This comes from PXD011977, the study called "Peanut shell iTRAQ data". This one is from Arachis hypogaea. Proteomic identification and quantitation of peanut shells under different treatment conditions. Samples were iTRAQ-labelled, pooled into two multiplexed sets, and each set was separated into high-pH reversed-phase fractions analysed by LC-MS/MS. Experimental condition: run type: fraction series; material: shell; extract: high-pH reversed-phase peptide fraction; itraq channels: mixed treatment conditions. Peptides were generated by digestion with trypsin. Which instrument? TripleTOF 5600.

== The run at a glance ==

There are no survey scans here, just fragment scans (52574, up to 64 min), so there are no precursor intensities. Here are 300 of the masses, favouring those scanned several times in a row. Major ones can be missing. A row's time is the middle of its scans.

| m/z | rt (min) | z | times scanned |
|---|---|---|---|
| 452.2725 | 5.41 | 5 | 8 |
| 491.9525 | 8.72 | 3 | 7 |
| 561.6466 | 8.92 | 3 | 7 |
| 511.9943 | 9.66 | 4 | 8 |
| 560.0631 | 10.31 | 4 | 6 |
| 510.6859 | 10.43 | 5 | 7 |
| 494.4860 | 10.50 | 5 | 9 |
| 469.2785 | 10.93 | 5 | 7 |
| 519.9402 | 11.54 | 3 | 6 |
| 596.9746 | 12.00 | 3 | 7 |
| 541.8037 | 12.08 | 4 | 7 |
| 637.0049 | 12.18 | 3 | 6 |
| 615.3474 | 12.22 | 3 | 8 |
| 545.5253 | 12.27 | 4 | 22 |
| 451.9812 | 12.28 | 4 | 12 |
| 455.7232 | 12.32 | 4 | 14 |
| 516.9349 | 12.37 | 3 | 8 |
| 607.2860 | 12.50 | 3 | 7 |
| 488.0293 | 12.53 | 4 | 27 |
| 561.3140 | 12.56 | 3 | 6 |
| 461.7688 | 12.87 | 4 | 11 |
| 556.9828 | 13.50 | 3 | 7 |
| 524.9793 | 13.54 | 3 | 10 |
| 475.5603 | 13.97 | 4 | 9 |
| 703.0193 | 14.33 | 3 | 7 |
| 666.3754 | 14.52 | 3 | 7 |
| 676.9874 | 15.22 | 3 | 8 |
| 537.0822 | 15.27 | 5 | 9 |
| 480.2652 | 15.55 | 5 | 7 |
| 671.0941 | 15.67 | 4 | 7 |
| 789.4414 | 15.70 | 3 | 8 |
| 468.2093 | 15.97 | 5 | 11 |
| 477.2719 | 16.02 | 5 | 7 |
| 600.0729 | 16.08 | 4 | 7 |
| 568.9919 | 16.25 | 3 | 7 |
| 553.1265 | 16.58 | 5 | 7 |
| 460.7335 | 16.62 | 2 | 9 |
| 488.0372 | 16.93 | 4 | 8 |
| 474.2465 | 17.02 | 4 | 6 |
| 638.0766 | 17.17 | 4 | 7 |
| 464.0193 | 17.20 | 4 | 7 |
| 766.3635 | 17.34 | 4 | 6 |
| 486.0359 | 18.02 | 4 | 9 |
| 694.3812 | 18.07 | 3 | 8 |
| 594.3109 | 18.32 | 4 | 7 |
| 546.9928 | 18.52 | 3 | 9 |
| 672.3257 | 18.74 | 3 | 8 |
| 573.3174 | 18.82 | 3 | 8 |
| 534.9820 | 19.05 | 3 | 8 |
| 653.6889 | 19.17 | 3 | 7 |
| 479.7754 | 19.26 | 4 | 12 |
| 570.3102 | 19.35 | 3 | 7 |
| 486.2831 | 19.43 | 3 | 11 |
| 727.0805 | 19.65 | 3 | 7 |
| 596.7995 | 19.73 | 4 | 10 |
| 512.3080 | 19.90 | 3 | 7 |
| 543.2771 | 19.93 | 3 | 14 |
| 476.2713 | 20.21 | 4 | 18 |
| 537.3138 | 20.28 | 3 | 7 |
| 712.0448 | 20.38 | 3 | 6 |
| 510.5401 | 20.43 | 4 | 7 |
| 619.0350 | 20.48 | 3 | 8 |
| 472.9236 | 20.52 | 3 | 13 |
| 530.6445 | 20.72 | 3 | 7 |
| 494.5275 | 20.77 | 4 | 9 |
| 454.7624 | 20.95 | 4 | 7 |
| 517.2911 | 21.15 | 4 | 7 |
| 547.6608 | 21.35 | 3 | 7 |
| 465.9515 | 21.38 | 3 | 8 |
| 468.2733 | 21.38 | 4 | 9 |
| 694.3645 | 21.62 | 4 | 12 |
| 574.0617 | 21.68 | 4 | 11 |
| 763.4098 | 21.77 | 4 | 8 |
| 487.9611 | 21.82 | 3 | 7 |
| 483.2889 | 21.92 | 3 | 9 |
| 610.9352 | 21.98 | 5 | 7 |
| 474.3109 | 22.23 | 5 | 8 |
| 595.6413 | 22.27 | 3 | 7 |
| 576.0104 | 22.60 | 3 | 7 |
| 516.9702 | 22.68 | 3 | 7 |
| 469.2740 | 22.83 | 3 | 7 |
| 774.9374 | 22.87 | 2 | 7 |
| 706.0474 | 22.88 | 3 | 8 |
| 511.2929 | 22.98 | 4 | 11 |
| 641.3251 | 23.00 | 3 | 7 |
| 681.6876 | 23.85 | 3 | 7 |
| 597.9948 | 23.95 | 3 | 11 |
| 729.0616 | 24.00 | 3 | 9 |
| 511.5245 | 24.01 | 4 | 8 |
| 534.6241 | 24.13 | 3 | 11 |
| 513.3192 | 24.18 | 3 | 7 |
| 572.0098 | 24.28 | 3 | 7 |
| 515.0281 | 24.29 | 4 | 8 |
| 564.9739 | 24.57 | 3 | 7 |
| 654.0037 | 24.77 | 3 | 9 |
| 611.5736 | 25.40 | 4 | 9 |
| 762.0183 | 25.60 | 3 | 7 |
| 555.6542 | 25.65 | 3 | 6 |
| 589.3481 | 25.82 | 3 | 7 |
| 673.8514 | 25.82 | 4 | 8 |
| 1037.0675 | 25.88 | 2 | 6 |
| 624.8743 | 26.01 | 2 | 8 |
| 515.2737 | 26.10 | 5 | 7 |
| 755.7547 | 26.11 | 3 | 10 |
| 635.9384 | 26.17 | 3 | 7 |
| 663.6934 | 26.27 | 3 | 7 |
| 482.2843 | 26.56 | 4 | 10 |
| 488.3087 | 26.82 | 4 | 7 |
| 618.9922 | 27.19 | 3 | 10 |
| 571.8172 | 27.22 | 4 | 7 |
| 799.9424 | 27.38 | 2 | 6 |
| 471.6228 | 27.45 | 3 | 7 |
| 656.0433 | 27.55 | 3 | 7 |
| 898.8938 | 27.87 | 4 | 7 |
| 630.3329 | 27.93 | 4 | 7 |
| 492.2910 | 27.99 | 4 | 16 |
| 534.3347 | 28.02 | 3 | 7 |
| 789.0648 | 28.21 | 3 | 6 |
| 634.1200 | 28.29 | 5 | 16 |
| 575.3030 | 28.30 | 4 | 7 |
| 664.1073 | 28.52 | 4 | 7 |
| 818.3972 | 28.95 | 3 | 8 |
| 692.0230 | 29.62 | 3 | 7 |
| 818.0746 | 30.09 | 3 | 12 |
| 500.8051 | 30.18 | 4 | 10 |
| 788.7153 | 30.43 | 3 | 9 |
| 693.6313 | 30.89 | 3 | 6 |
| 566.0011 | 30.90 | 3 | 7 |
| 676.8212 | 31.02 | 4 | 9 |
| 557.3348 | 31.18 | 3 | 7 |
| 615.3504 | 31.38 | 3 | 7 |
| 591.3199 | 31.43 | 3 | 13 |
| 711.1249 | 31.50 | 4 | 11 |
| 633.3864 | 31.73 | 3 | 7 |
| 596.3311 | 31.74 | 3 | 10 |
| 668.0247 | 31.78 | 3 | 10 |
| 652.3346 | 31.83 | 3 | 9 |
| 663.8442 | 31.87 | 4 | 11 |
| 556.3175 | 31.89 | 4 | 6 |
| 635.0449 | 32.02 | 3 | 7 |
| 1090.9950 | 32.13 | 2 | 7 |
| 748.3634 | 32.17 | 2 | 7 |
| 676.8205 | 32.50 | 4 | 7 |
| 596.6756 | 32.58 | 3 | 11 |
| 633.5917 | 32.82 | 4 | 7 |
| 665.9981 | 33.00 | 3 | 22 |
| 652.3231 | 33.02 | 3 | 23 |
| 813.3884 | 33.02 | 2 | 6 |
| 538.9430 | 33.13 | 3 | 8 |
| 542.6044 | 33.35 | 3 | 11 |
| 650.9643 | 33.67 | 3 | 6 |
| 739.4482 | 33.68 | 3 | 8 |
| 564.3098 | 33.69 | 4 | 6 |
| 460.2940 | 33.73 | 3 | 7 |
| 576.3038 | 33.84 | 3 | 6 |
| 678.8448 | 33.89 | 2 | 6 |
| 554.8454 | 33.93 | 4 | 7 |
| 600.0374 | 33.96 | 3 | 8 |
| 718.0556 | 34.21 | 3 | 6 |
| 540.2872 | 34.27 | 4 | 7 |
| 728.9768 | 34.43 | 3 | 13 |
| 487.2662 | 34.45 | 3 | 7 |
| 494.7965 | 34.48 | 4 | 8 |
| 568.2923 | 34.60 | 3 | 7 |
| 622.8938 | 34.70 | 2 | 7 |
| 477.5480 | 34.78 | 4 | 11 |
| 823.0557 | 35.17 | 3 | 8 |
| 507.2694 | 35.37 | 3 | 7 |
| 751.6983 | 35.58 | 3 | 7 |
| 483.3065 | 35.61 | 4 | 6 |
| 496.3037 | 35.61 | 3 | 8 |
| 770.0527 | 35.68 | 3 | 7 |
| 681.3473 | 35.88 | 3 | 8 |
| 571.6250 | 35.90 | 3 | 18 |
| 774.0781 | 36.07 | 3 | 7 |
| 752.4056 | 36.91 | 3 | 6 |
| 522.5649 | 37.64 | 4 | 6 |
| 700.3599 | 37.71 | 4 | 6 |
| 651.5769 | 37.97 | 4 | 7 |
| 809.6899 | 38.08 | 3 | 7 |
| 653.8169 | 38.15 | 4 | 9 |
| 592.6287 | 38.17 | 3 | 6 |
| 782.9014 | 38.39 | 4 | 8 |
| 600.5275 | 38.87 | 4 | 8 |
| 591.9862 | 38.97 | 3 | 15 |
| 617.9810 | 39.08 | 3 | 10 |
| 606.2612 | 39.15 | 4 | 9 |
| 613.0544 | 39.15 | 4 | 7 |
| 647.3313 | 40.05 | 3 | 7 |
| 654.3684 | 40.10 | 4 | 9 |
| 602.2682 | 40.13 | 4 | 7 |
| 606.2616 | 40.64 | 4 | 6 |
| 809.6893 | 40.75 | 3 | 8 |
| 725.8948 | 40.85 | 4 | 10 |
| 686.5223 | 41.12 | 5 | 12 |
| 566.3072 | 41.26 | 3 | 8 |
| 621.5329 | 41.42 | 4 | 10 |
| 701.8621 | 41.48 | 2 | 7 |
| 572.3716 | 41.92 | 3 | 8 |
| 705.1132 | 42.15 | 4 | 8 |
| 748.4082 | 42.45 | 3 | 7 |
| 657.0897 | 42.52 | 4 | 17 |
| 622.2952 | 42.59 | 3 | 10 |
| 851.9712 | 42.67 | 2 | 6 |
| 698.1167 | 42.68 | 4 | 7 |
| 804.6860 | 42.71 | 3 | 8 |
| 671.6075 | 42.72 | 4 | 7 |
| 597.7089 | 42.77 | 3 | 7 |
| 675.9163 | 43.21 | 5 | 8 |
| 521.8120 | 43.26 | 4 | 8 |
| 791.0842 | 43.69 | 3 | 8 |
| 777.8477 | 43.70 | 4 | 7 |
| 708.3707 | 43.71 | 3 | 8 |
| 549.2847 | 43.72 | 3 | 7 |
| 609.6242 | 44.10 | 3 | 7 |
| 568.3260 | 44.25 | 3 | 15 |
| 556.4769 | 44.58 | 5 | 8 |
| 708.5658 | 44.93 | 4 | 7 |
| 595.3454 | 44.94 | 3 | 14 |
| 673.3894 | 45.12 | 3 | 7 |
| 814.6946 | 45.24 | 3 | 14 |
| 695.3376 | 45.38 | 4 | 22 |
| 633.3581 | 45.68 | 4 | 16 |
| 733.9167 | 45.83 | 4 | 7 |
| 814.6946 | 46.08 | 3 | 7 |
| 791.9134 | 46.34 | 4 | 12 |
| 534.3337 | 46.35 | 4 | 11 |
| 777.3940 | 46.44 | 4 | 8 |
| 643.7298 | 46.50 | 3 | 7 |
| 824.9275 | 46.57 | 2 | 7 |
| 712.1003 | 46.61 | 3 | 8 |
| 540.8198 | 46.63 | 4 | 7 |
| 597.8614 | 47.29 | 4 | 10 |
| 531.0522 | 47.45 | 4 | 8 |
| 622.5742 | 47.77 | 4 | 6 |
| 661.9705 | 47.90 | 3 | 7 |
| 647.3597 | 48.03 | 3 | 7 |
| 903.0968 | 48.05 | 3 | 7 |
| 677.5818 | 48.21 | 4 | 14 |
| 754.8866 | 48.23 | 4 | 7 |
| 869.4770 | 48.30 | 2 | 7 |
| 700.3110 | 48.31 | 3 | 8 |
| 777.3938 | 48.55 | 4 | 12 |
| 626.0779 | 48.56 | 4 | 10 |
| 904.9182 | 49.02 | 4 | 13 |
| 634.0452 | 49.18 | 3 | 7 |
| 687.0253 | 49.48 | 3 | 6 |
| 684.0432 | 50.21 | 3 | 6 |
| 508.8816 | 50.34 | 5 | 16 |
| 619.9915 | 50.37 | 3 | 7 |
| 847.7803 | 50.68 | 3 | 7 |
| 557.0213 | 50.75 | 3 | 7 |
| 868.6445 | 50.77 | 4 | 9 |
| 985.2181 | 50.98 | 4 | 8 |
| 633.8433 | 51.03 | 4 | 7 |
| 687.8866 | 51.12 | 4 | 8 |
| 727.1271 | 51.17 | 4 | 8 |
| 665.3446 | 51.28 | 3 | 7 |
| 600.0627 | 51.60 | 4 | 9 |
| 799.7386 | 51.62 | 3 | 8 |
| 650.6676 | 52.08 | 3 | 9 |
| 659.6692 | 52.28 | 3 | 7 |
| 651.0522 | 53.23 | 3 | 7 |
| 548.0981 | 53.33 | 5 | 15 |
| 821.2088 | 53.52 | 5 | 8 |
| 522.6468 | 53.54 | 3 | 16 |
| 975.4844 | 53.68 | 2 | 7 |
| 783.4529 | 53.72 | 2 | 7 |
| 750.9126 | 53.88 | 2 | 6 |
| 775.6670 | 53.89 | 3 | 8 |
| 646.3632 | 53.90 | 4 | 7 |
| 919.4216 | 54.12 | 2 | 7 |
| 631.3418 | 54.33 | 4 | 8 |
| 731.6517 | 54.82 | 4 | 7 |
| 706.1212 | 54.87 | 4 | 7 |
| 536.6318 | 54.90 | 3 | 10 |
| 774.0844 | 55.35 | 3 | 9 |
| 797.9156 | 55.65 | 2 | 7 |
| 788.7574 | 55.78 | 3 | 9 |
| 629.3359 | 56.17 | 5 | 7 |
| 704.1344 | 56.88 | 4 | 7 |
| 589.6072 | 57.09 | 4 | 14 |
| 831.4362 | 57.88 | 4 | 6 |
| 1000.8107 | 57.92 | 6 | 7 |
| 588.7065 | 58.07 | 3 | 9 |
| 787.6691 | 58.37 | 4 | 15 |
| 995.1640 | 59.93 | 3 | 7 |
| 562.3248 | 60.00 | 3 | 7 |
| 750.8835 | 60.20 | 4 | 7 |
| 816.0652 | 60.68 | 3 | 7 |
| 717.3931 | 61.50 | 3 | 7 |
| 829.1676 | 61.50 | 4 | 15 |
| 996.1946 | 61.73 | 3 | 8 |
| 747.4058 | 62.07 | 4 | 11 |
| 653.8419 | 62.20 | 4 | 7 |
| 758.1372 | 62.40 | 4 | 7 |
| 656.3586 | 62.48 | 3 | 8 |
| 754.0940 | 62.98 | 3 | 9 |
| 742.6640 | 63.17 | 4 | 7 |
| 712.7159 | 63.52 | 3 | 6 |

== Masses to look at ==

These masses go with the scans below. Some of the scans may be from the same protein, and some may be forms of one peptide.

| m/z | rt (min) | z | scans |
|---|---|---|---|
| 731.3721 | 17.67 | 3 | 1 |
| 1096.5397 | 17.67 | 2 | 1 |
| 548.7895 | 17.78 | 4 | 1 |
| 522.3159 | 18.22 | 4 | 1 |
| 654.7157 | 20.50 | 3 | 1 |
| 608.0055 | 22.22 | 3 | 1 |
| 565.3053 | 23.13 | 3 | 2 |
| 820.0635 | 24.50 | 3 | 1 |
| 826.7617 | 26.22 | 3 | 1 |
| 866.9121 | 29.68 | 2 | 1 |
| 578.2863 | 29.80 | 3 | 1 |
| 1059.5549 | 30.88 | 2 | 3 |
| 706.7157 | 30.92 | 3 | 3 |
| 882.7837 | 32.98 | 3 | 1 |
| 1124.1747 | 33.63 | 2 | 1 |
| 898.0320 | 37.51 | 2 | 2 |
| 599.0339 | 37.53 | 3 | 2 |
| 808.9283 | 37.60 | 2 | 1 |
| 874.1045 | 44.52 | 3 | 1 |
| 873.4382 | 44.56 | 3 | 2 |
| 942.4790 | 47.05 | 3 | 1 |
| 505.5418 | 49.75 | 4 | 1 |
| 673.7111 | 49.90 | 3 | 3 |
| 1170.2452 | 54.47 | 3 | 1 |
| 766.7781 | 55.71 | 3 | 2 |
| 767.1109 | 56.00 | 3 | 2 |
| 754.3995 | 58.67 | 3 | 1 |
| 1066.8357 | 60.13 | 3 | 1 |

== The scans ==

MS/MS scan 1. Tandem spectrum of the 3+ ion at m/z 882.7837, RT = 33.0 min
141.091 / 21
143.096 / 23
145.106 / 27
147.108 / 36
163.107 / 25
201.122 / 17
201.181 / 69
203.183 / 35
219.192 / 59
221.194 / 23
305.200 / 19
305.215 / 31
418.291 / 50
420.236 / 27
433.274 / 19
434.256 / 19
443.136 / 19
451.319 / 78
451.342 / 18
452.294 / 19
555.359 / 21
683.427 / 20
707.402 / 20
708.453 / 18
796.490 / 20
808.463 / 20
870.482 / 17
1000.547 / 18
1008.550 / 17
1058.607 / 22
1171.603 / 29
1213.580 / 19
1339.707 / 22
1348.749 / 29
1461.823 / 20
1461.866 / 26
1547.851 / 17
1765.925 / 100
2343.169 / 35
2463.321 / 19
Matches: {"[+304.2054]-GALFDAEFALREEDNNVK[+304.2054]": "90%"}
Explained peaks:
451.319,y1
433.274,b2
808.463,b5
1008.550,b7
1339.707,b10
305.215,cleaved tag

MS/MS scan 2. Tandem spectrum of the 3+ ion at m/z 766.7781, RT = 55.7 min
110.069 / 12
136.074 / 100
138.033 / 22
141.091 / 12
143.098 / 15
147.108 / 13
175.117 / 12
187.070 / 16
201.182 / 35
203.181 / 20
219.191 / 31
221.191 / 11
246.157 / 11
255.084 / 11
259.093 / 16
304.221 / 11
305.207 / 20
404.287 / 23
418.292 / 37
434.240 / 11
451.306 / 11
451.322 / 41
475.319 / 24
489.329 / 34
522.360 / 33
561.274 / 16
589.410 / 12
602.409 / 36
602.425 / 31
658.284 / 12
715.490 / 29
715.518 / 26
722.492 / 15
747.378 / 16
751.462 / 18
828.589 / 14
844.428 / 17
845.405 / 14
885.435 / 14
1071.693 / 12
Matches: {"[+304.2054]-IALILEGGYNLDSIAK[+304.2054]": "99%"}
Explained peaks:
451.322,y1
522.360,y2
418.292,b1
489.329,b2
602.425,b3
715.490,b4
828.589,b5
1071.693,b8
136.074,imm(Y)

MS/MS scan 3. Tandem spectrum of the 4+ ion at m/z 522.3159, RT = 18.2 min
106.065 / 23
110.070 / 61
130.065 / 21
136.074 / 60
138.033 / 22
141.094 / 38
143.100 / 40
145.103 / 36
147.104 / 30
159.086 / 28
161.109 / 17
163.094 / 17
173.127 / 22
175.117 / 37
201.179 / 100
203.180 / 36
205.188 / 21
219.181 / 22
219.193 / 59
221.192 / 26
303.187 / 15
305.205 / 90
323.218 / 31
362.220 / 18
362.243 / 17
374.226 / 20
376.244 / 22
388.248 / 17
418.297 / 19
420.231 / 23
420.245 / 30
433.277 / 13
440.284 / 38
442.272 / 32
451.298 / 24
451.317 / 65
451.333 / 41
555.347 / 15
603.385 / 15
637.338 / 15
Matches: none found

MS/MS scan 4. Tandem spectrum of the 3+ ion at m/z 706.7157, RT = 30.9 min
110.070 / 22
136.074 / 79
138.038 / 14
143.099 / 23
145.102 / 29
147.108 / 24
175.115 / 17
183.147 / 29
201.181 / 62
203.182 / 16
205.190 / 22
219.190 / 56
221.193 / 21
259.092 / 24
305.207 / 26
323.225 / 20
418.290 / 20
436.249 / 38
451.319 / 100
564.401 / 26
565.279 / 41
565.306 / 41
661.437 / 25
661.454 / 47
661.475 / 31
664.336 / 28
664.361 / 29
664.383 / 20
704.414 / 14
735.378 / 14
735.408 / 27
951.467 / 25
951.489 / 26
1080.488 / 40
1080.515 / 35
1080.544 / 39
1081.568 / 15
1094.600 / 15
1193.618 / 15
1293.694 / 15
Matches: {"[+304.2054]-MEVATDELYTPIK[+304.2054]": "99%"}
Explained peaks:
451.319,y1
564.401,y2
661.454,y3
436.249,b1
565.306,b2
664.361,b3
735.408,b4
951.467,b6
1080.515,b7
1193.618,b8
136.074,imm(Y)

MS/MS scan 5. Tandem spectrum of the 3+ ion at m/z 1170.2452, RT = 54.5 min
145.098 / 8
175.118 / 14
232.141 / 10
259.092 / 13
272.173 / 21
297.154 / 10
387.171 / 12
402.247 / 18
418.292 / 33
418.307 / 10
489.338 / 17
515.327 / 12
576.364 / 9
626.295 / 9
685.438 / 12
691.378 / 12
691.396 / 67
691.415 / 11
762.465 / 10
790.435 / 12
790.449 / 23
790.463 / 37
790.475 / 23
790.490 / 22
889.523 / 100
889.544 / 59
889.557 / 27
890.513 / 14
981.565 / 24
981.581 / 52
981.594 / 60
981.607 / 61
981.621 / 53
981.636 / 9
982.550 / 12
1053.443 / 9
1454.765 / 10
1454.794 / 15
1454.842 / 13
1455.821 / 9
Matches: unknown

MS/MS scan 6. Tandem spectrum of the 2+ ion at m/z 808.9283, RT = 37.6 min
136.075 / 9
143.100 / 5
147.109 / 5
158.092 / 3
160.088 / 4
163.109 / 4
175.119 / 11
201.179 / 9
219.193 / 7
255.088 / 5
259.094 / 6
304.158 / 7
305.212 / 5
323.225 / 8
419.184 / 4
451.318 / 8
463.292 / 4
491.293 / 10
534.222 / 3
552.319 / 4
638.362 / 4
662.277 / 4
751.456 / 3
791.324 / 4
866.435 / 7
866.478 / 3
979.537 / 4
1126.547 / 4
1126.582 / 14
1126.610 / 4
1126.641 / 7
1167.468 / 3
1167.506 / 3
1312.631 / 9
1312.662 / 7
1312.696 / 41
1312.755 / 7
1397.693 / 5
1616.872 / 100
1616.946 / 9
Matches: {"[+304.2054]-WFLGQETYLR": "99%"}
Explained peaks:
175.119,y1
552.319,y4
866.435,y7
979.537,y8
1126.582,y9
491.293,b1
638.362,b2
751.456,b3
158.092,y1-NH3
1312.662,b8-NH3
463.292,a1
1616.872,precursor
136.075,imm(Y)
305.212,cleaved tag

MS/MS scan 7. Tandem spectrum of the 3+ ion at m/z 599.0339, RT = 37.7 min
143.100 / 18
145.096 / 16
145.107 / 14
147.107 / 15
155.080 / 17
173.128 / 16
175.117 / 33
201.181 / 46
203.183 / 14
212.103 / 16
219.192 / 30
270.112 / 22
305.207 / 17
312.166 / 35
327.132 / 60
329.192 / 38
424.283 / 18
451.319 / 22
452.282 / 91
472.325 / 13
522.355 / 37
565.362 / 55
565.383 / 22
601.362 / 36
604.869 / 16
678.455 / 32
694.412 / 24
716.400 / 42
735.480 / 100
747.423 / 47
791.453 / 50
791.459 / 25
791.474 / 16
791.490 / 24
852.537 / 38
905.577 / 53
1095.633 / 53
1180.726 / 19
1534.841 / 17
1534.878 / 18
Matches: {"[+304.2054]-FLLGIGVPGDAK[+304.2054]": "99%"}
Explained peaks:
451.319,y1
522.355,y2
694.412,y4
791.453,y5
452.282,b1
565.362,b2
678.455,b3
735.480,b4
905.577,b6
424.283,a1

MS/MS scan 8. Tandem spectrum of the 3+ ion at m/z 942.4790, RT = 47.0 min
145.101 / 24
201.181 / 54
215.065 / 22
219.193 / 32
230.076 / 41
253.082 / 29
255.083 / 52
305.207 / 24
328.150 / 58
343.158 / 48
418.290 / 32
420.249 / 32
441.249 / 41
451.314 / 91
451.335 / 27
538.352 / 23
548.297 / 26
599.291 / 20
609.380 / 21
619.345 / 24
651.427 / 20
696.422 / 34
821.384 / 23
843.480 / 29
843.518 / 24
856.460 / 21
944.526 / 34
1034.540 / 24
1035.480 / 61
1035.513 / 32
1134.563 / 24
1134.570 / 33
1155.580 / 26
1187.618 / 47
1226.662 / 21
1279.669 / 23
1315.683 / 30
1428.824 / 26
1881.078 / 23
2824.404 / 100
Matches: {"[+304.2054]-DQASDVDVLLADADGTFHSIK[+304.2054]": "90%"}
Explained peaks:
451.314,y1
651.427,y3
1279.669,y9
548.297,b2
821.384,b5
1035.480,b7
1134.563,b8
305.207,cleaved tag

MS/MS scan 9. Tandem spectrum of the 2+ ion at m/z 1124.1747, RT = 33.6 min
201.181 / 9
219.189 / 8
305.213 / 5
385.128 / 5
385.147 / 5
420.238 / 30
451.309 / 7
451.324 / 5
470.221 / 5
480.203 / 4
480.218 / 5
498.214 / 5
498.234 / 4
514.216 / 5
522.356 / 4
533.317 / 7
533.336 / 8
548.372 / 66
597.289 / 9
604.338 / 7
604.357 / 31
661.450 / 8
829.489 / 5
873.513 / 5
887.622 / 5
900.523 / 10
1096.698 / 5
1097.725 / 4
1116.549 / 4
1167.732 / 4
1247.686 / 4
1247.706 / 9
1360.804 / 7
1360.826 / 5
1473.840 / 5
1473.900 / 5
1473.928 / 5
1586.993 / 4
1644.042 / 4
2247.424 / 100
Matches: {"[+304.2054]-DIAPQAPIHILIIPK[+304.2054]": "50%", "[+304.2054]-DIAPQAPIHILLIPK[+304.2054]": "50%"}
Leucine and isoleucine cannot be told apart here.
Explained peaks (first sequence):
451.324,y1
548.372,y2
661.450,y3
887.622,y5
1644.042,y12
420.238,b1
533.317,b2
604.357,b3
900.523,b6
1247.706,b9
1360.804,b10
1473.900,b11
305.213,cleaved tag

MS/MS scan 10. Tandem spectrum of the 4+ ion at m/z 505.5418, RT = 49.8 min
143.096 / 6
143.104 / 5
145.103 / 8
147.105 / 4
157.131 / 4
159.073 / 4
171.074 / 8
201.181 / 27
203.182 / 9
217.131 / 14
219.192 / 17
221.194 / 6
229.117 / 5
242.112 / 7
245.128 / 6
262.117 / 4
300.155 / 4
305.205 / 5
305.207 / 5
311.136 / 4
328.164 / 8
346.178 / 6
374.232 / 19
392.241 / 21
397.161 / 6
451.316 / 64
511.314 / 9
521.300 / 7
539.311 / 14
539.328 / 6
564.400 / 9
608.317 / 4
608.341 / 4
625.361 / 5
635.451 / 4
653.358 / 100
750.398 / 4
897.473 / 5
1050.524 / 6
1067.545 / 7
Matches: {"[+304.2054]-SFNPFTSALDALK[+304.2054]": "99%"}
Explained peaks:
451.316,y1
564.400,y2
635.451,y3
511.314,y7^2
392.241,b1
539.311,b2
653.358,b3
750.398,b4
897.473,b5
521.300,b2-H2O
1067.545,b7-H2O
625.361,a3
217.131,int. PF-CO
229.117,int. LD
245.128,int. PF
262.117,int. FN
300.155,int. ALD

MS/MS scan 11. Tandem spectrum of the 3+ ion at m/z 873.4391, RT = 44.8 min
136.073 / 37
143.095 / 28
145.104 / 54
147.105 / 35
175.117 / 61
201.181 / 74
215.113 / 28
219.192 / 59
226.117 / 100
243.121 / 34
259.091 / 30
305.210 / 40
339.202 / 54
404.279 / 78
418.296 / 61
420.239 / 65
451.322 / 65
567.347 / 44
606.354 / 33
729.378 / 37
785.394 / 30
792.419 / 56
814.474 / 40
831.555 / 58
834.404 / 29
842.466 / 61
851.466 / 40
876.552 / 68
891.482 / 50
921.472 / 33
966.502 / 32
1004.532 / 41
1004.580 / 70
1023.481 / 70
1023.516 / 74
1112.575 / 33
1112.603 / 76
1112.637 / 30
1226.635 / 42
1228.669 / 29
Matches: {"[+304.2054]-VSDTSGNGLASVNPQLEELLDR": "60%"}
Explained peaks:
175.117,y1
1112.603,y9
1226.635,y10
404.279,b1
305.210,cleaved tag

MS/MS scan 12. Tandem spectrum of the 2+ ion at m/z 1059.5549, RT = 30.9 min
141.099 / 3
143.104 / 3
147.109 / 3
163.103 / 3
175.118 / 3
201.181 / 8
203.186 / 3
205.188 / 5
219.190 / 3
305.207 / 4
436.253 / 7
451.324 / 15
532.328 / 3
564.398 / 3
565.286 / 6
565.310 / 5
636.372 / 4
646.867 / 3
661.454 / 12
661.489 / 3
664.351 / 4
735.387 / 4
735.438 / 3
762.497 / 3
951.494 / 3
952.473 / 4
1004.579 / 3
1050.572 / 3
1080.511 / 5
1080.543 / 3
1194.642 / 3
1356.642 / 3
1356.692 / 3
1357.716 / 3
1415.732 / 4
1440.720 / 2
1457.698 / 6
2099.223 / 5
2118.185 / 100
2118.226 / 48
Same neutral mass as scan 4, in a different charge state and at about the same time. The peaks in common include that scan's b1, b3, b7, y1, y2 and y3.
Matches: {"[+304.2054]-MEVATDELYTPIK[+304.2054]": "99%"}
Explained peaks:
451.324,y1
564.398,y2
661.454,y3
762.497,y4
436.253,b1
565.286,b2
664.351,b3
735.387,b4
951.494,b6
1080.511,b7
1356.642,b9
1457.698,b10
636.372,a3
1050.572,precursor-H2O^2

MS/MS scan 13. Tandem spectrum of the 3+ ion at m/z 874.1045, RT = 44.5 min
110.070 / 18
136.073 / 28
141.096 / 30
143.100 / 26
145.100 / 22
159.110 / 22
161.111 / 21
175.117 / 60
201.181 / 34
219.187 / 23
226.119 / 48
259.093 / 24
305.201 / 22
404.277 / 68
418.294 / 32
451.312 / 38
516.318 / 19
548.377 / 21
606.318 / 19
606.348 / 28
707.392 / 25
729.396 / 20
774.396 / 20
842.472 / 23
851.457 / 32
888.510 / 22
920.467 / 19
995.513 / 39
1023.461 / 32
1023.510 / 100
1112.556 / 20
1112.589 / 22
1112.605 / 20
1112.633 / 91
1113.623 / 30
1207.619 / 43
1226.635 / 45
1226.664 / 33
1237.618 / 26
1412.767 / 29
Matches: {"[+304.2054]-VSDTSGN[+0.9840]GLASVNPQLEELLDR isolated at M+1": "90%"}
Explained peaks:
175.117,y1
516.318,y4
774.396,y6
1112.589,y9
1226.635,y10
404.277,b1
606.348,b3
707.392,b4
851.457,b6
1207.619,b10

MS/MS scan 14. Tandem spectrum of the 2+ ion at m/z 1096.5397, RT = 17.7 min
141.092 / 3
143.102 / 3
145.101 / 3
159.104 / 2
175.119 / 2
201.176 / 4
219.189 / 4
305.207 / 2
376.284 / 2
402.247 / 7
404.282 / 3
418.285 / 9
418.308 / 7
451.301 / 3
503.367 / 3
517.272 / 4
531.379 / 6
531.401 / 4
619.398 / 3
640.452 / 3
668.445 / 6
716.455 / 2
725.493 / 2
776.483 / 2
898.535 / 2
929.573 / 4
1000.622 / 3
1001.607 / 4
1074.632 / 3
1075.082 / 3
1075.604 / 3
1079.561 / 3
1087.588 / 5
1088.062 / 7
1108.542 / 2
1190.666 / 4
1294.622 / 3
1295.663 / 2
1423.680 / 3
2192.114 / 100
Matches: {"[+304.2054]-LLHTEGENYSQVDLNR": "90%"}
Explained peaks:
175.119,y1
402.247,y3
517.272,y4
1108.542,y9
1294.622,y11
531.379,b2
668.445,b3
898.535,b5
640.452,a3
1088.062,precursor-NH3^2

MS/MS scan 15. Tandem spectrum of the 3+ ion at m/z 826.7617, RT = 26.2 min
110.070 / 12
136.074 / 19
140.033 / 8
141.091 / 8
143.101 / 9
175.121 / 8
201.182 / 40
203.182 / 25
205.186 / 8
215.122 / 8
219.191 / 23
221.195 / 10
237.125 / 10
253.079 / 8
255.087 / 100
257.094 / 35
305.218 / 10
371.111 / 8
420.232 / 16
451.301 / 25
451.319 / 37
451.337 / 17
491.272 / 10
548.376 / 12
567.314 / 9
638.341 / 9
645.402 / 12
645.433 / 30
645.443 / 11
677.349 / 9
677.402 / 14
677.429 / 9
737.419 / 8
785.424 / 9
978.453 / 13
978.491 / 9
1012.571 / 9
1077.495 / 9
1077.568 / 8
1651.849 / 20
Matches: {"[+304.2054]-DAWEDGVIGTNC[+57.0215]PIPPK[+304.2054] isolated at M+1": "75%", "[+304.2054]-DAWEDGVIGTN[+0.9840]C[+57.0215]PIPPK[+304.2054]": "25%"}
The extra dalton could be deamidation or an isotope peak.
Explained peaks (first sequence):
451.319,y1
548.376,y2
645.433,y3
420.232,b1
491.272,b2
677.349,b3
978.453,b6
1077.495,b7

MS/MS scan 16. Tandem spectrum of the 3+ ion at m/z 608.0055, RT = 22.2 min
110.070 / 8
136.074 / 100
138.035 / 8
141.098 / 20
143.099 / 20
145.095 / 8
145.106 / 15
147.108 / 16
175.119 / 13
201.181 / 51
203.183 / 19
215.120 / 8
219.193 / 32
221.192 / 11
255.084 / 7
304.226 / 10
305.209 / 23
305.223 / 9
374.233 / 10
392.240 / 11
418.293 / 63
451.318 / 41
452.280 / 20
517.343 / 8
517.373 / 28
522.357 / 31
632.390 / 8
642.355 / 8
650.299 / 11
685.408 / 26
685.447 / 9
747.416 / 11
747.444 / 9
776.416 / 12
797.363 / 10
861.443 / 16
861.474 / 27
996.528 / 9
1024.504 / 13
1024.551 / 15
Matches: {"[+304.2054]-IVN[+0.9840]DNYLYAK[+304.2054]": "99%"}
Explained peaks:
451.318,y1
522.357,y2
685.408,y3
418.293,b1
517.373,b2
632.390,b3
747.416,b4
861.474,b5
136.074,imm(Y)

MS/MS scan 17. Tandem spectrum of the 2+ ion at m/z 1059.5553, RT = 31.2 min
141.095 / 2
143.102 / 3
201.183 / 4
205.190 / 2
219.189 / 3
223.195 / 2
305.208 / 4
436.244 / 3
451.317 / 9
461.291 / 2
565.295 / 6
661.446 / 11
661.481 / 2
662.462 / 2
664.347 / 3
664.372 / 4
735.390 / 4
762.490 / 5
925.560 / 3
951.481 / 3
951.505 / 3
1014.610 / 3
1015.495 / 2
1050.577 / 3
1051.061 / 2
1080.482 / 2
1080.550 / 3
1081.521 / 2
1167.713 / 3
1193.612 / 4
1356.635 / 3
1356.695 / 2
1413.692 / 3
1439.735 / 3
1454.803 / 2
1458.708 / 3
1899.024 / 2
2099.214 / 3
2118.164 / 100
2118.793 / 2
Same precursor as scan 12 and at about the same time. Recurring here: scan 12's b2, b4, b6, y1, y3 and y4.
Matches: {"[+304.2054]-MEVATDELYTPIK[+304.2054]": "99%"}
Explained peaks:
451.317,y1
661.446,y3
762.490,y4
925.560,y5
1167.713,y7
1454.803,y10
565.295,b2
664.372,b3
735.390,b4
951.481,b6
1193.612,b8
1050.577,precursor-H2O^2
1051.061,precursor-NH3^2
2118.164,precursor

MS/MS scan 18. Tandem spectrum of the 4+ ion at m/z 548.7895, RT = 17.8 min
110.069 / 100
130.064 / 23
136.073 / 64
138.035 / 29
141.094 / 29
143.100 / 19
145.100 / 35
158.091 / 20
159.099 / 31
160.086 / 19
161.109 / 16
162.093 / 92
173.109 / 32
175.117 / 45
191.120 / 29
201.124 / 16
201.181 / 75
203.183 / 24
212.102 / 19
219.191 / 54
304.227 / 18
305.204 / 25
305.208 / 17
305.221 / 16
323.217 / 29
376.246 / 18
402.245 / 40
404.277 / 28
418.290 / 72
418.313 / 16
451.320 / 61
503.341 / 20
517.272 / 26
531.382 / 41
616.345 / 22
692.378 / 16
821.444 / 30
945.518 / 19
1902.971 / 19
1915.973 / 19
Same neutral mass as scan 14, at another charge and at about the same time. The peaks in common include scan 14's b2, y1, y3 and y4.
Matches: {"[+304.2054]-LLHTEGENYSQVDLNR": "90%"}
Explained peaks:
175.117,y1
402.245,y3
517.272,y4
616.345,y5
418.290,b1
531.382,b2
158.091,y1-NH3
376.246,b4-H2O^2
110.069,imm(H)
136.073,imm(Y)

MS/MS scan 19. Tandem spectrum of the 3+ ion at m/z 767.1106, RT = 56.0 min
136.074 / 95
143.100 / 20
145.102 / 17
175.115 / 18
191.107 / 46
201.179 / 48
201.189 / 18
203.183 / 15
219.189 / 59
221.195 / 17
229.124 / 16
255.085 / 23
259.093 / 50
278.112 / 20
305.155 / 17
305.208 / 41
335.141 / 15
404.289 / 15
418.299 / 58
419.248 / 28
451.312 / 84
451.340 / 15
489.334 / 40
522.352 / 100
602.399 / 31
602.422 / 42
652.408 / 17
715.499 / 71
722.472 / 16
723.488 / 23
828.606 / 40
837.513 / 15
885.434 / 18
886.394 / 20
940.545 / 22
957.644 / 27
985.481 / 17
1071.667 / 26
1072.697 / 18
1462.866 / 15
Matches: {"[+304.2054]-IALILEGGYNLDSIAK[+304.2054] isolated at M+1": "65%", "[+304.2054]-IALILEGGYN[+0.9840]LDSIAK[+304.2054]": "30%"}
The extra dalton could be deamidation or an isotope peak.
Explained peaks (first sequence):
451.312,y1
522.352,y2
722.472,y4
837.513,y5
419.248,y5^2
418.299,b1
489.334,b2
602.422,b3
715.499,b4
957.644,b6
1071.667,b8
278.112,int. YN
136.074,imm(Y)

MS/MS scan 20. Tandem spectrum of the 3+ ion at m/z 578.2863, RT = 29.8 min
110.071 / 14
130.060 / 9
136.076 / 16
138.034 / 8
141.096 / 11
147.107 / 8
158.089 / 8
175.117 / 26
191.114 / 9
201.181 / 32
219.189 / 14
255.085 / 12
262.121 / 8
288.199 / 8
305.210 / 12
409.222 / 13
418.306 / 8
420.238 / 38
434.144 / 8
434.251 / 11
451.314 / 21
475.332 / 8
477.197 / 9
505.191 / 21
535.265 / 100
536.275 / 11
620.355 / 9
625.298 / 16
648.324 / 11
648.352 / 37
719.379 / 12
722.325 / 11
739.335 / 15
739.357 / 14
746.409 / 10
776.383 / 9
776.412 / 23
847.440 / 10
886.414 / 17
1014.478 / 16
Matches: {"[+304.2054]-DDLAGAFNSEFSR": "99%"}
Explained peaks:
175.117,y1
409.222,y3
625.298,y5
739.335,y6
886.414,y7
1014.478,y9
420.238,b1
535.265,b2
648.352,b3
719.379,b4
776.412,b5
847.440,b6
722.325,y6-NH3
620.355,a3
305.210,cleaved tag

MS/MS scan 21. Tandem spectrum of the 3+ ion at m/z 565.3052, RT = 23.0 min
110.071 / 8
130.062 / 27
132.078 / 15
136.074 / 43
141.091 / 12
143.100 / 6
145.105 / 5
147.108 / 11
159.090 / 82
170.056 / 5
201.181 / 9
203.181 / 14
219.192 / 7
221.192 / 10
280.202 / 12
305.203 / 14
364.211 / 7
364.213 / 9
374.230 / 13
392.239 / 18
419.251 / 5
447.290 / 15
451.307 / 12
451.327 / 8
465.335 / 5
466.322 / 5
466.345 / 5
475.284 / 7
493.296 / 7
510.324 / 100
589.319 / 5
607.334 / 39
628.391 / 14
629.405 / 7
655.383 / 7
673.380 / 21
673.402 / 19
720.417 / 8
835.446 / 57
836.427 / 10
Matches: {"[+304.2054]-NTSVEWRIDNR": "90%"}
Explained peaks:
673.380,y5
419.251,b1
607.334,b3
835.446,b5
589.319,b7^2
159.090,imm(W)

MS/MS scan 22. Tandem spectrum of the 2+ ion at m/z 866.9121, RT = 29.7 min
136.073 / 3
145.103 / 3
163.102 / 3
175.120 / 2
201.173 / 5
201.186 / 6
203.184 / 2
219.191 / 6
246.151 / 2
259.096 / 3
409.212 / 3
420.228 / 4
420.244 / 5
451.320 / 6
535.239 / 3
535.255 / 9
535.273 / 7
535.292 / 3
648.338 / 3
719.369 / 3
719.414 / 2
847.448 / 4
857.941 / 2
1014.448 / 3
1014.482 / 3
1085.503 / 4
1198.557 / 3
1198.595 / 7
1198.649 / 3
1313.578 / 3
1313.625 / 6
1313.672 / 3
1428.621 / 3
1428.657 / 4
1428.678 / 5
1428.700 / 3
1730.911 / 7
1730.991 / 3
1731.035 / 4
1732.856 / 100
The same neutral mass as scan 20, at another charge and at about the same time. The peaks in common include that scan's b1, b2, b3, b6, y1 and y3.
Matches: {"[+304.2054]-DDLAGAFNSEFSR": "99%"}
Explained peaks:
175.120,y1
409.212,y3
1014.448,y9
1085.503,y10
1198.595,y11
1313.625,y12
420.244,b1
535.273,b2
648.338,b3
847.448,b6
1732.856,precursor

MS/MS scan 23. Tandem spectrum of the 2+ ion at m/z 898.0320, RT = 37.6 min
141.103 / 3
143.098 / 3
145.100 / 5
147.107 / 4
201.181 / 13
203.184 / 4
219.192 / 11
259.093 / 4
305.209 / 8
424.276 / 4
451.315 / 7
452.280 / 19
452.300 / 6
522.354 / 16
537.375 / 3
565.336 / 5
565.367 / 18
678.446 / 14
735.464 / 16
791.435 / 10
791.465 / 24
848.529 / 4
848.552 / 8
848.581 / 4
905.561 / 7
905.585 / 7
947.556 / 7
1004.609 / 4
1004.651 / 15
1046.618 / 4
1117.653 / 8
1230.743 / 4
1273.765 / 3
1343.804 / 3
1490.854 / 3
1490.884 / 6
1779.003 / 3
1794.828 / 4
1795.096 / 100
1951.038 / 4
The same neutral mass as scan 7, at another charge and at about the same time. The peaks in common include scan 7's b1, b2, b3, b4, b6, y1, y2 and y5.
Matches: {"[+304.2054]-FLLGIGVPGDAK[+304.2054]": "99%"}
Explained peaks:
451.315,y1
522.354,y2
791.465,y5
947.556,y7
1117.653,y9
1230.743,y10
1343.804,y11
452.280,b1
565.367,b2
678.446,b3
735.464,b4
848.552,b5
905.585,b6
1004.651,b7
1273.765,b10
537.375,a2
1795.096,precursor

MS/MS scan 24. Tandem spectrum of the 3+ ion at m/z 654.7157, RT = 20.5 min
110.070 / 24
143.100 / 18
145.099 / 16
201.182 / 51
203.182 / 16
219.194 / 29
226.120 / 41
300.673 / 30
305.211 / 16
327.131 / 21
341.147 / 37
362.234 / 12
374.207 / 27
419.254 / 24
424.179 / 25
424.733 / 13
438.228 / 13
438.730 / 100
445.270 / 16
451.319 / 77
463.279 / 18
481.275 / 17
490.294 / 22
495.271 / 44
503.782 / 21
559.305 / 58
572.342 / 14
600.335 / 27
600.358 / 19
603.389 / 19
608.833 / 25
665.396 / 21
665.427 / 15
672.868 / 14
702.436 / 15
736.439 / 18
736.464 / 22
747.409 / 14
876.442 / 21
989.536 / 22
Matches: {"[+304.2054]-NALVLEPNDAGIK[+304.2054]": "70%"}
Explained peaks:
451.319,y1
419.254,b1
490.294,b2
603.389,b3
702.436,b4
305.211,cleaved tag

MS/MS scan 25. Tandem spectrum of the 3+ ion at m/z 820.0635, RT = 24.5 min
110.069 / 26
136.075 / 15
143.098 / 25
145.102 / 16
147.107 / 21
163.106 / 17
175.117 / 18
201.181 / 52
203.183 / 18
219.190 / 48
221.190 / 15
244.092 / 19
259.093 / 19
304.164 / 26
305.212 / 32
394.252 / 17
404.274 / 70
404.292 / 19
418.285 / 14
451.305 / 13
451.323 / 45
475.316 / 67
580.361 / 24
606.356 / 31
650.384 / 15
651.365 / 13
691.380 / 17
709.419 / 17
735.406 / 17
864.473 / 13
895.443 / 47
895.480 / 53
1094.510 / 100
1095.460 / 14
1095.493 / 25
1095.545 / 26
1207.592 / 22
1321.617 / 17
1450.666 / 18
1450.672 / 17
Matches: {"[+304.2054]-VAMEEDDINEIGEEEK[+304.2054]": "99%"}
Explained peaks:
451.323,y1
580.361,y2
895.480,y5
404.274,b1
475.316,b2
606.356,b3
735.406,b4
1094.510,b7
1207.592,b8
1321.617,b9
1450.666,b10
691.380,y3-H2O
244.092,int. NE
259.093,int. EE
305.212,cleaved tag

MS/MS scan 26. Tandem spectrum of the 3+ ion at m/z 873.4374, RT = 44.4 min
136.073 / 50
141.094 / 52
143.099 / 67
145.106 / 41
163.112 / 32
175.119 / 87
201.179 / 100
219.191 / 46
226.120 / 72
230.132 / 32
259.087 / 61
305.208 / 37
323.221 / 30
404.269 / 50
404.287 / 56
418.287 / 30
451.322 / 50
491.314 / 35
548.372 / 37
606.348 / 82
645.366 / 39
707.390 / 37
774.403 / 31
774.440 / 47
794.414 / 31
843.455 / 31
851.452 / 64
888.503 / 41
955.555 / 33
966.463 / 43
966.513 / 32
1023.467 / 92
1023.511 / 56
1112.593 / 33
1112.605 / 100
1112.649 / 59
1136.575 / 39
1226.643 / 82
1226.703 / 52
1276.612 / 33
Matches: {"[+304.2054]-VSDTSGNGLASVNPQLEELLDR": "99%"}
Explained peaks:
175.119,y1
645.366,y5
774.403,y6
1112.593,y9
1226.643,y10
404.287,b1
491.314,b2
606.348,b3
707.390,b4
794.414,b5
851.452,b6
1276.612,b11-NH3

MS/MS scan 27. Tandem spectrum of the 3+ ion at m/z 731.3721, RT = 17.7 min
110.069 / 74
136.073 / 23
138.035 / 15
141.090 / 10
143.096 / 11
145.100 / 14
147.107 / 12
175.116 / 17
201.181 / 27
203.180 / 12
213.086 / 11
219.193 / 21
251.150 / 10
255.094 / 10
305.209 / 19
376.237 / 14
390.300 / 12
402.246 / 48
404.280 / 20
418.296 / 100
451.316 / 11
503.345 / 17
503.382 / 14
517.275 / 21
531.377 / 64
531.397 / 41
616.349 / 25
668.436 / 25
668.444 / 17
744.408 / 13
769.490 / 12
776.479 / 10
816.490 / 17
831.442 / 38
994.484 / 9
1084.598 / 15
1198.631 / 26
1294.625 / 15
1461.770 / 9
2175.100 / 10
The same neutral mass as scan 14, at another charge and at about the same time. Recurring here: that scan's b2, b3, y1, y3, y4 and y11.
Matches: {"[+304.2054]-LLHTEGENYSQVDLNR": "99%"}
Explained peaks:
175.116,y1
402.246,y3
517.275,y4
616.349,y5
744.408,y6
831.442,y7
994.484,y8
1294.625,y11
418.296,b1
531.377,b2
668.436,b3
769.490,b4
1084.598,b7
1198.631,b8
376.237,b4-H2O^2
390.300,a1
503.382,a2
251.150,int. LH
110.069,imm(H)
136.073,imm(Y)

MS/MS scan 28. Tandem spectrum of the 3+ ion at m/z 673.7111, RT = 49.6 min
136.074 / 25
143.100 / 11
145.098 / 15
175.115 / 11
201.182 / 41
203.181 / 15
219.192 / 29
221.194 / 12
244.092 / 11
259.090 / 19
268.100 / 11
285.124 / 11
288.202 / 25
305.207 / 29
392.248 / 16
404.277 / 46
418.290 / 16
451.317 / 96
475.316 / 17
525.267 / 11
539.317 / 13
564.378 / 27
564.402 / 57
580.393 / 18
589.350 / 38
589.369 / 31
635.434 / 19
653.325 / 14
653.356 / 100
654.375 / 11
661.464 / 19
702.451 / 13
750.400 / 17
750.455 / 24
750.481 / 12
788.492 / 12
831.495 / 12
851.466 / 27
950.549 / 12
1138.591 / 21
The same neutral mass as scan 10, in a different charge state and at about the same time. Recurring here: scan 10's b1, b2, b3, b4, y1 and y2.
Matches: {"[+304.2054]-SFNPFTSALDALK[+304.2054]": "99%"}
Explained peaks:
451.317,y1
564.402,y2
635.434,y3
750.455,y4
392.248,b1
539.317,b2
653.356,b3
750.400,b4
1138.591,b8-H2O

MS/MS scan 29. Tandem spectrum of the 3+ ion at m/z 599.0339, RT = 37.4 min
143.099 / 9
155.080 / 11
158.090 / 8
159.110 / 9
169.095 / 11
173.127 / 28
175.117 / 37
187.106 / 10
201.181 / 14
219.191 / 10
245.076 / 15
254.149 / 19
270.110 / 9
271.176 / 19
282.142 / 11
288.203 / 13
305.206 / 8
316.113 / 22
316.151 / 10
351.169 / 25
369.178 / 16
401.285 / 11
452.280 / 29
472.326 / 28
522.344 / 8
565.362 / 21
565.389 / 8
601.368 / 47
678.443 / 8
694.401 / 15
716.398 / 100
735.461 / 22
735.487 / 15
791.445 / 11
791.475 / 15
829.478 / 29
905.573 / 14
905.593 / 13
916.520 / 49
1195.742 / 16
The same precursor as scan 7 and at about the same time. The peaks in common include that scan's b1, b2, b3, b6, y2, y4 and y5.
Matches: {"[+304.2054]-FLLGIGVPGDAK[+304.2054]": "99%"}
Explained peaks:
522.344,y2
694.401,y4
791.445,y5
452.280,b1
565.362,b2
678.443,b3
735.461,b4
905.573,b6

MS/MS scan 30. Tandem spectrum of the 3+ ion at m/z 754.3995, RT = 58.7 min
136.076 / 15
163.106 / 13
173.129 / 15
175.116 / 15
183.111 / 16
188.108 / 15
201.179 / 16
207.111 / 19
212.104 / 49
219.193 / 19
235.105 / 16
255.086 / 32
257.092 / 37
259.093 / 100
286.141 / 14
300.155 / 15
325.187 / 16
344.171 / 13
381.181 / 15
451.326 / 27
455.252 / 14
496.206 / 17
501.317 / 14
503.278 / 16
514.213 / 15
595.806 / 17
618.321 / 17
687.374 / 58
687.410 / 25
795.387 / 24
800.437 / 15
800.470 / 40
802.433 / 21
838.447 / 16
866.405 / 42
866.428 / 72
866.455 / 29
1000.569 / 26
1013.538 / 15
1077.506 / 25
Matches: {"[+304.2054]-M[+15.9949]N[+0.9840]DIAPNLASLIGEVVGAR": "85%"}
Explained peaks:
175.116,y1
501.317,y5
687.374,y7
800.470,y8
1000.569,y10
795.387,b4
866.428,b5
1077.506,b7
503.278,b2-CH4SO
286.141,int. GEV
300.155,int. DIA
325.187,int. PNL

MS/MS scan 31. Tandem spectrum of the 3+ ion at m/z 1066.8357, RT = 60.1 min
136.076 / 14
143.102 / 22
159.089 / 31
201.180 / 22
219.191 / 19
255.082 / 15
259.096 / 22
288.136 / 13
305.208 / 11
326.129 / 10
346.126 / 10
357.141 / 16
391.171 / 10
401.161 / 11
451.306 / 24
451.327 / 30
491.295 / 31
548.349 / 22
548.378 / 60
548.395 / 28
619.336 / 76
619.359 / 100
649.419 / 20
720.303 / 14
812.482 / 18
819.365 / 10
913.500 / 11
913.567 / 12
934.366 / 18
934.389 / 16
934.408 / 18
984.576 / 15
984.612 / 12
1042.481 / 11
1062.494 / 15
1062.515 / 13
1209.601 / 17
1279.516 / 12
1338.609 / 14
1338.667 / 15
Matches: {"[+304.2054]-WQPGSDSFEVDMMTWLATYTPK[+304.2054]": "90%"}
Explained peaks:
451.327,y1
548.378,y2
649.419,y3
812.482,y4
984.576,y6
491.295,b1
619.359,b2
1062.515,b7
1209.601,b8
1338.609,b9
357.141,int. PGSD
136.076,imm(Y)
159.089,imm(W)

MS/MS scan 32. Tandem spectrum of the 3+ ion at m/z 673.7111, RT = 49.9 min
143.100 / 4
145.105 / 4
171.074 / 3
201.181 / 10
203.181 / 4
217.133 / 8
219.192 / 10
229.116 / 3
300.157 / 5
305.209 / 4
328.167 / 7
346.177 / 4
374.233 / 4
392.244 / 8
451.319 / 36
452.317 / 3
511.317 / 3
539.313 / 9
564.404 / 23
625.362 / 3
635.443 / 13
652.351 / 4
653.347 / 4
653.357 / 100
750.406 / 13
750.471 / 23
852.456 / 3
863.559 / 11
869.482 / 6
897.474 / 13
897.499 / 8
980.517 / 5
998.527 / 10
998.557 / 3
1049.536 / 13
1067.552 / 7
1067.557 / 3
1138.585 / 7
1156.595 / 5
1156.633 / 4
The same precursor as scan 28 and at about the same time. The peaks in common include that scan's b1, b2, b3, b4, y1, y2, y3 and y4.
Matches: {"[+304.2054]-SFNPFTSALDALK[+304.2054]": "99%"}
Explained peaks:
451.319,y1
564.404,y2
635.443,y3
750.471,y4
863.559,y5
511.317,y7^2
392.244,b1
539.313,b2
653.357,b3
750.406,b4
897.474,b5
998.527,b6
1156.595,b8
980.517,b6-H2O
1067.552,b7-H2O
1138.585,b8-H2O
625.362,a3
869.482,a5
300.157,int. ALD
328.167,int. PFT-H2O
346.177,int. PFT

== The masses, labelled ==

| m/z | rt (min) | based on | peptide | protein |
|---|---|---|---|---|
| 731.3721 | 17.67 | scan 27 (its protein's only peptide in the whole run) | [+304.2054]-LLHTEGENYSQVDLNR | GATB (rests on one peptide) |
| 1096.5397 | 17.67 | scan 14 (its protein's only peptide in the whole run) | [+304.2054]-LLHTEGENYSQVDLNR | GATB (rests on one peptide) |
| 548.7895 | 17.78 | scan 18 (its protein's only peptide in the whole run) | [+304.2054]-LLHTEGENYSQVDLNR | GATB (rests on one peptide) |
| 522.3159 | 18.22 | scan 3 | unknown | - |
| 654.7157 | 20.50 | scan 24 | [+304.2054]-NALVLEPNDAGIK[+304.2054] (uncertain) | peptidylprolyl isomerase (A0A445B0K5), if the peptide is right |
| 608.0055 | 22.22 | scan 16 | [+304.2054]-IVN[+0.9840]DNYLYAK[+304.2054] | Nucleolar protein 56 (A0A445ATJ3) |
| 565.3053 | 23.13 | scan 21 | [+304.2054]-NTSVEWRIDNR | AAA+ ATPase domain-containing protein (A0A445AE02) |
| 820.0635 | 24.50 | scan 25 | [+304.2054]-VAMEEDDINEIGEEEK[+304.2054] | CCHC-type domain-containing protein (A0A444ZEA5) |
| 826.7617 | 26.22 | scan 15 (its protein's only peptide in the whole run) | [+304.2054]-DAWEDGVIGTNC[+57.0215]PIPPK[+304.2054] isolated at M+1 (uncertain) | Monocopper oxidase-like protein (A0A6B9V291) (rests on one peptide) |
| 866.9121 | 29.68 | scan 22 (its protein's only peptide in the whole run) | [+304.2054]-DDLAGAFNSEFSR | Putative RNA-binding protein.04c (A0A444XCA8) (rests on one peptide) |
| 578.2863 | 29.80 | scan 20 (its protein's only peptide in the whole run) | [+304.2054]-DDLAGAFNSEFSR | Putative RNA-binding protein.04c (A0A444XCA8) (rests on one peptide) |
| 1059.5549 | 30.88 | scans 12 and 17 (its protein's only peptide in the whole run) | [+304.2054]-MEVATDELYTPIK[+304.2054] | inorganic diphosphatase (A0A445E8D9) (rests on one peptide) |
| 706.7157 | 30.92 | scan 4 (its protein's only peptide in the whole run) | [+304.2054]-MEVATDELYTPIK[+304.2054] | inorganic diphosphatase (A0A445E8D9) (rests on one peptide) |
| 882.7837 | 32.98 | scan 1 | [+304.2054]-GALFDAEFALREEDNNVK[+304.2054] | peptidylprolyl isomerase (A0A445B0K5) |
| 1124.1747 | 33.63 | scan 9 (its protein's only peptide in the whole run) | [+304.2054]-DIAPQAPIHILIIPK[+304.2054] (I or L uncertain) | HIT domain-containing protein (A0A444YQD7) (rests on one peptide) |
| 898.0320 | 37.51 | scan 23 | [+304.2054]-FLLGIGVPGDAK[+304.2054] | Dolichyl-diphosphooligosaccharide--protein glycosyltransferase subunit 2 (A0A445AF29) |
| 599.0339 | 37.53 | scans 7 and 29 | [+304.2054]-FLLGIGVPGDAK[+304.2054] | Dolichyl-diphosphooligosaccharide--protein glycosyltransferase subunit 2 (A0A445AF29) |
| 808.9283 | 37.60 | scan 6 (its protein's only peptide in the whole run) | [+304.2054]-WFLGQETYLR | Monocopper oxidase-like protein (A0A6B9V291) (rests on one peptide) |
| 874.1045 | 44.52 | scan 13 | [+304.2054]-VSDTSGN[+0.9840]GLASVNPQLEELLDR isolated at M+1 | CCHC-type domain-containing protein (A0A444ZEA5) |
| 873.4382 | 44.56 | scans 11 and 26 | [+304.2054]-VSDTSGNGLASVNPQLEELLDR | CCHC-type domain-containing protein (A0A444ZEA5) |
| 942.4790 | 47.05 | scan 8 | [+304.2054]-DQASDVDVLLADADGTFHSIK[+304.2054] | a variant or close relative of Dolichyl-diphosphooligosaccharide--protein glycosyltransferase subunit 2 (A0A445AF29) |
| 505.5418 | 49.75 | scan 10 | [+304.2054]-SFNPFTSALDALK[+304.2054] | Nucleolar protein 56 (A0A445ATJ3) |
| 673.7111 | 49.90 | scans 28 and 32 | [+304.2054]-SFNPFTSALDALK[+304.2054] | Nucleolar protein 56 (A0A445ATJ3) |
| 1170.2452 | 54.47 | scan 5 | unknown | - |
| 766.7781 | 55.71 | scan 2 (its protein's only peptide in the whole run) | [+304.2054]-IALILEGGYNLDSIAK[+304.2054] | histone deacetylase (A0A445EJK7) (rests on one peptide) |
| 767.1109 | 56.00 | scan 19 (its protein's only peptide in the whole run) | [+304.2054]-IALILEGGYNLDSIAK[+304.2054] isolated at M+1 (uncertain) | histone deacetylase (A0A445EJK7) (rests on one peptide) |
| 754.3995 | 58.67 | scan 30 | [+304.2054]-M[+15.9949]N[+0.9840]DIAPNLASLIGEVVGAR | Nucleolar protein 56 (A0A445ATJ3) |
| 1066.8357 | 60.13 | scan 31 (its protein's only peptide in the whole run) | [+304.2054]-WQPGSDSFEVDMMTWLATYTPK[+304.2054] | Transmembrane protein (A0A445AS25) (rests on one peptide) |

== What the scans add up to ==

- Scans 6 and 15: 2 peptides of Monocopper oxidase-like protein (DS421_19g635440, A0A6B9V291). These scans cover residues 87-103 and 515-524 of its 585 residues.
- Scans 7, 8, 23 and 29: 2 peptides of Dolichyl-diphosphooligosaccharide--protein glycosyltransferase subunit 2 (Ahy_B02g058663, A0A445AF29) or of its close relatives.
- Scans 10, 16, 28, 30 and 32: 3 peptides of Nucleolar protein 56 (Ahy_B01g054228, A0A445ATJ3). These scans cover residues 49-61, 206-215 and 292-310 of its 560 residues.
- Scans 13, 25 and 26: 2 peptides of CCHC-type domain-containing protein (Ahy_B04g070039, A0A444ZEA5). These scans cover residues 778-799 and 1008-1023 of its 1137 residues. Scan 11 may belong here too.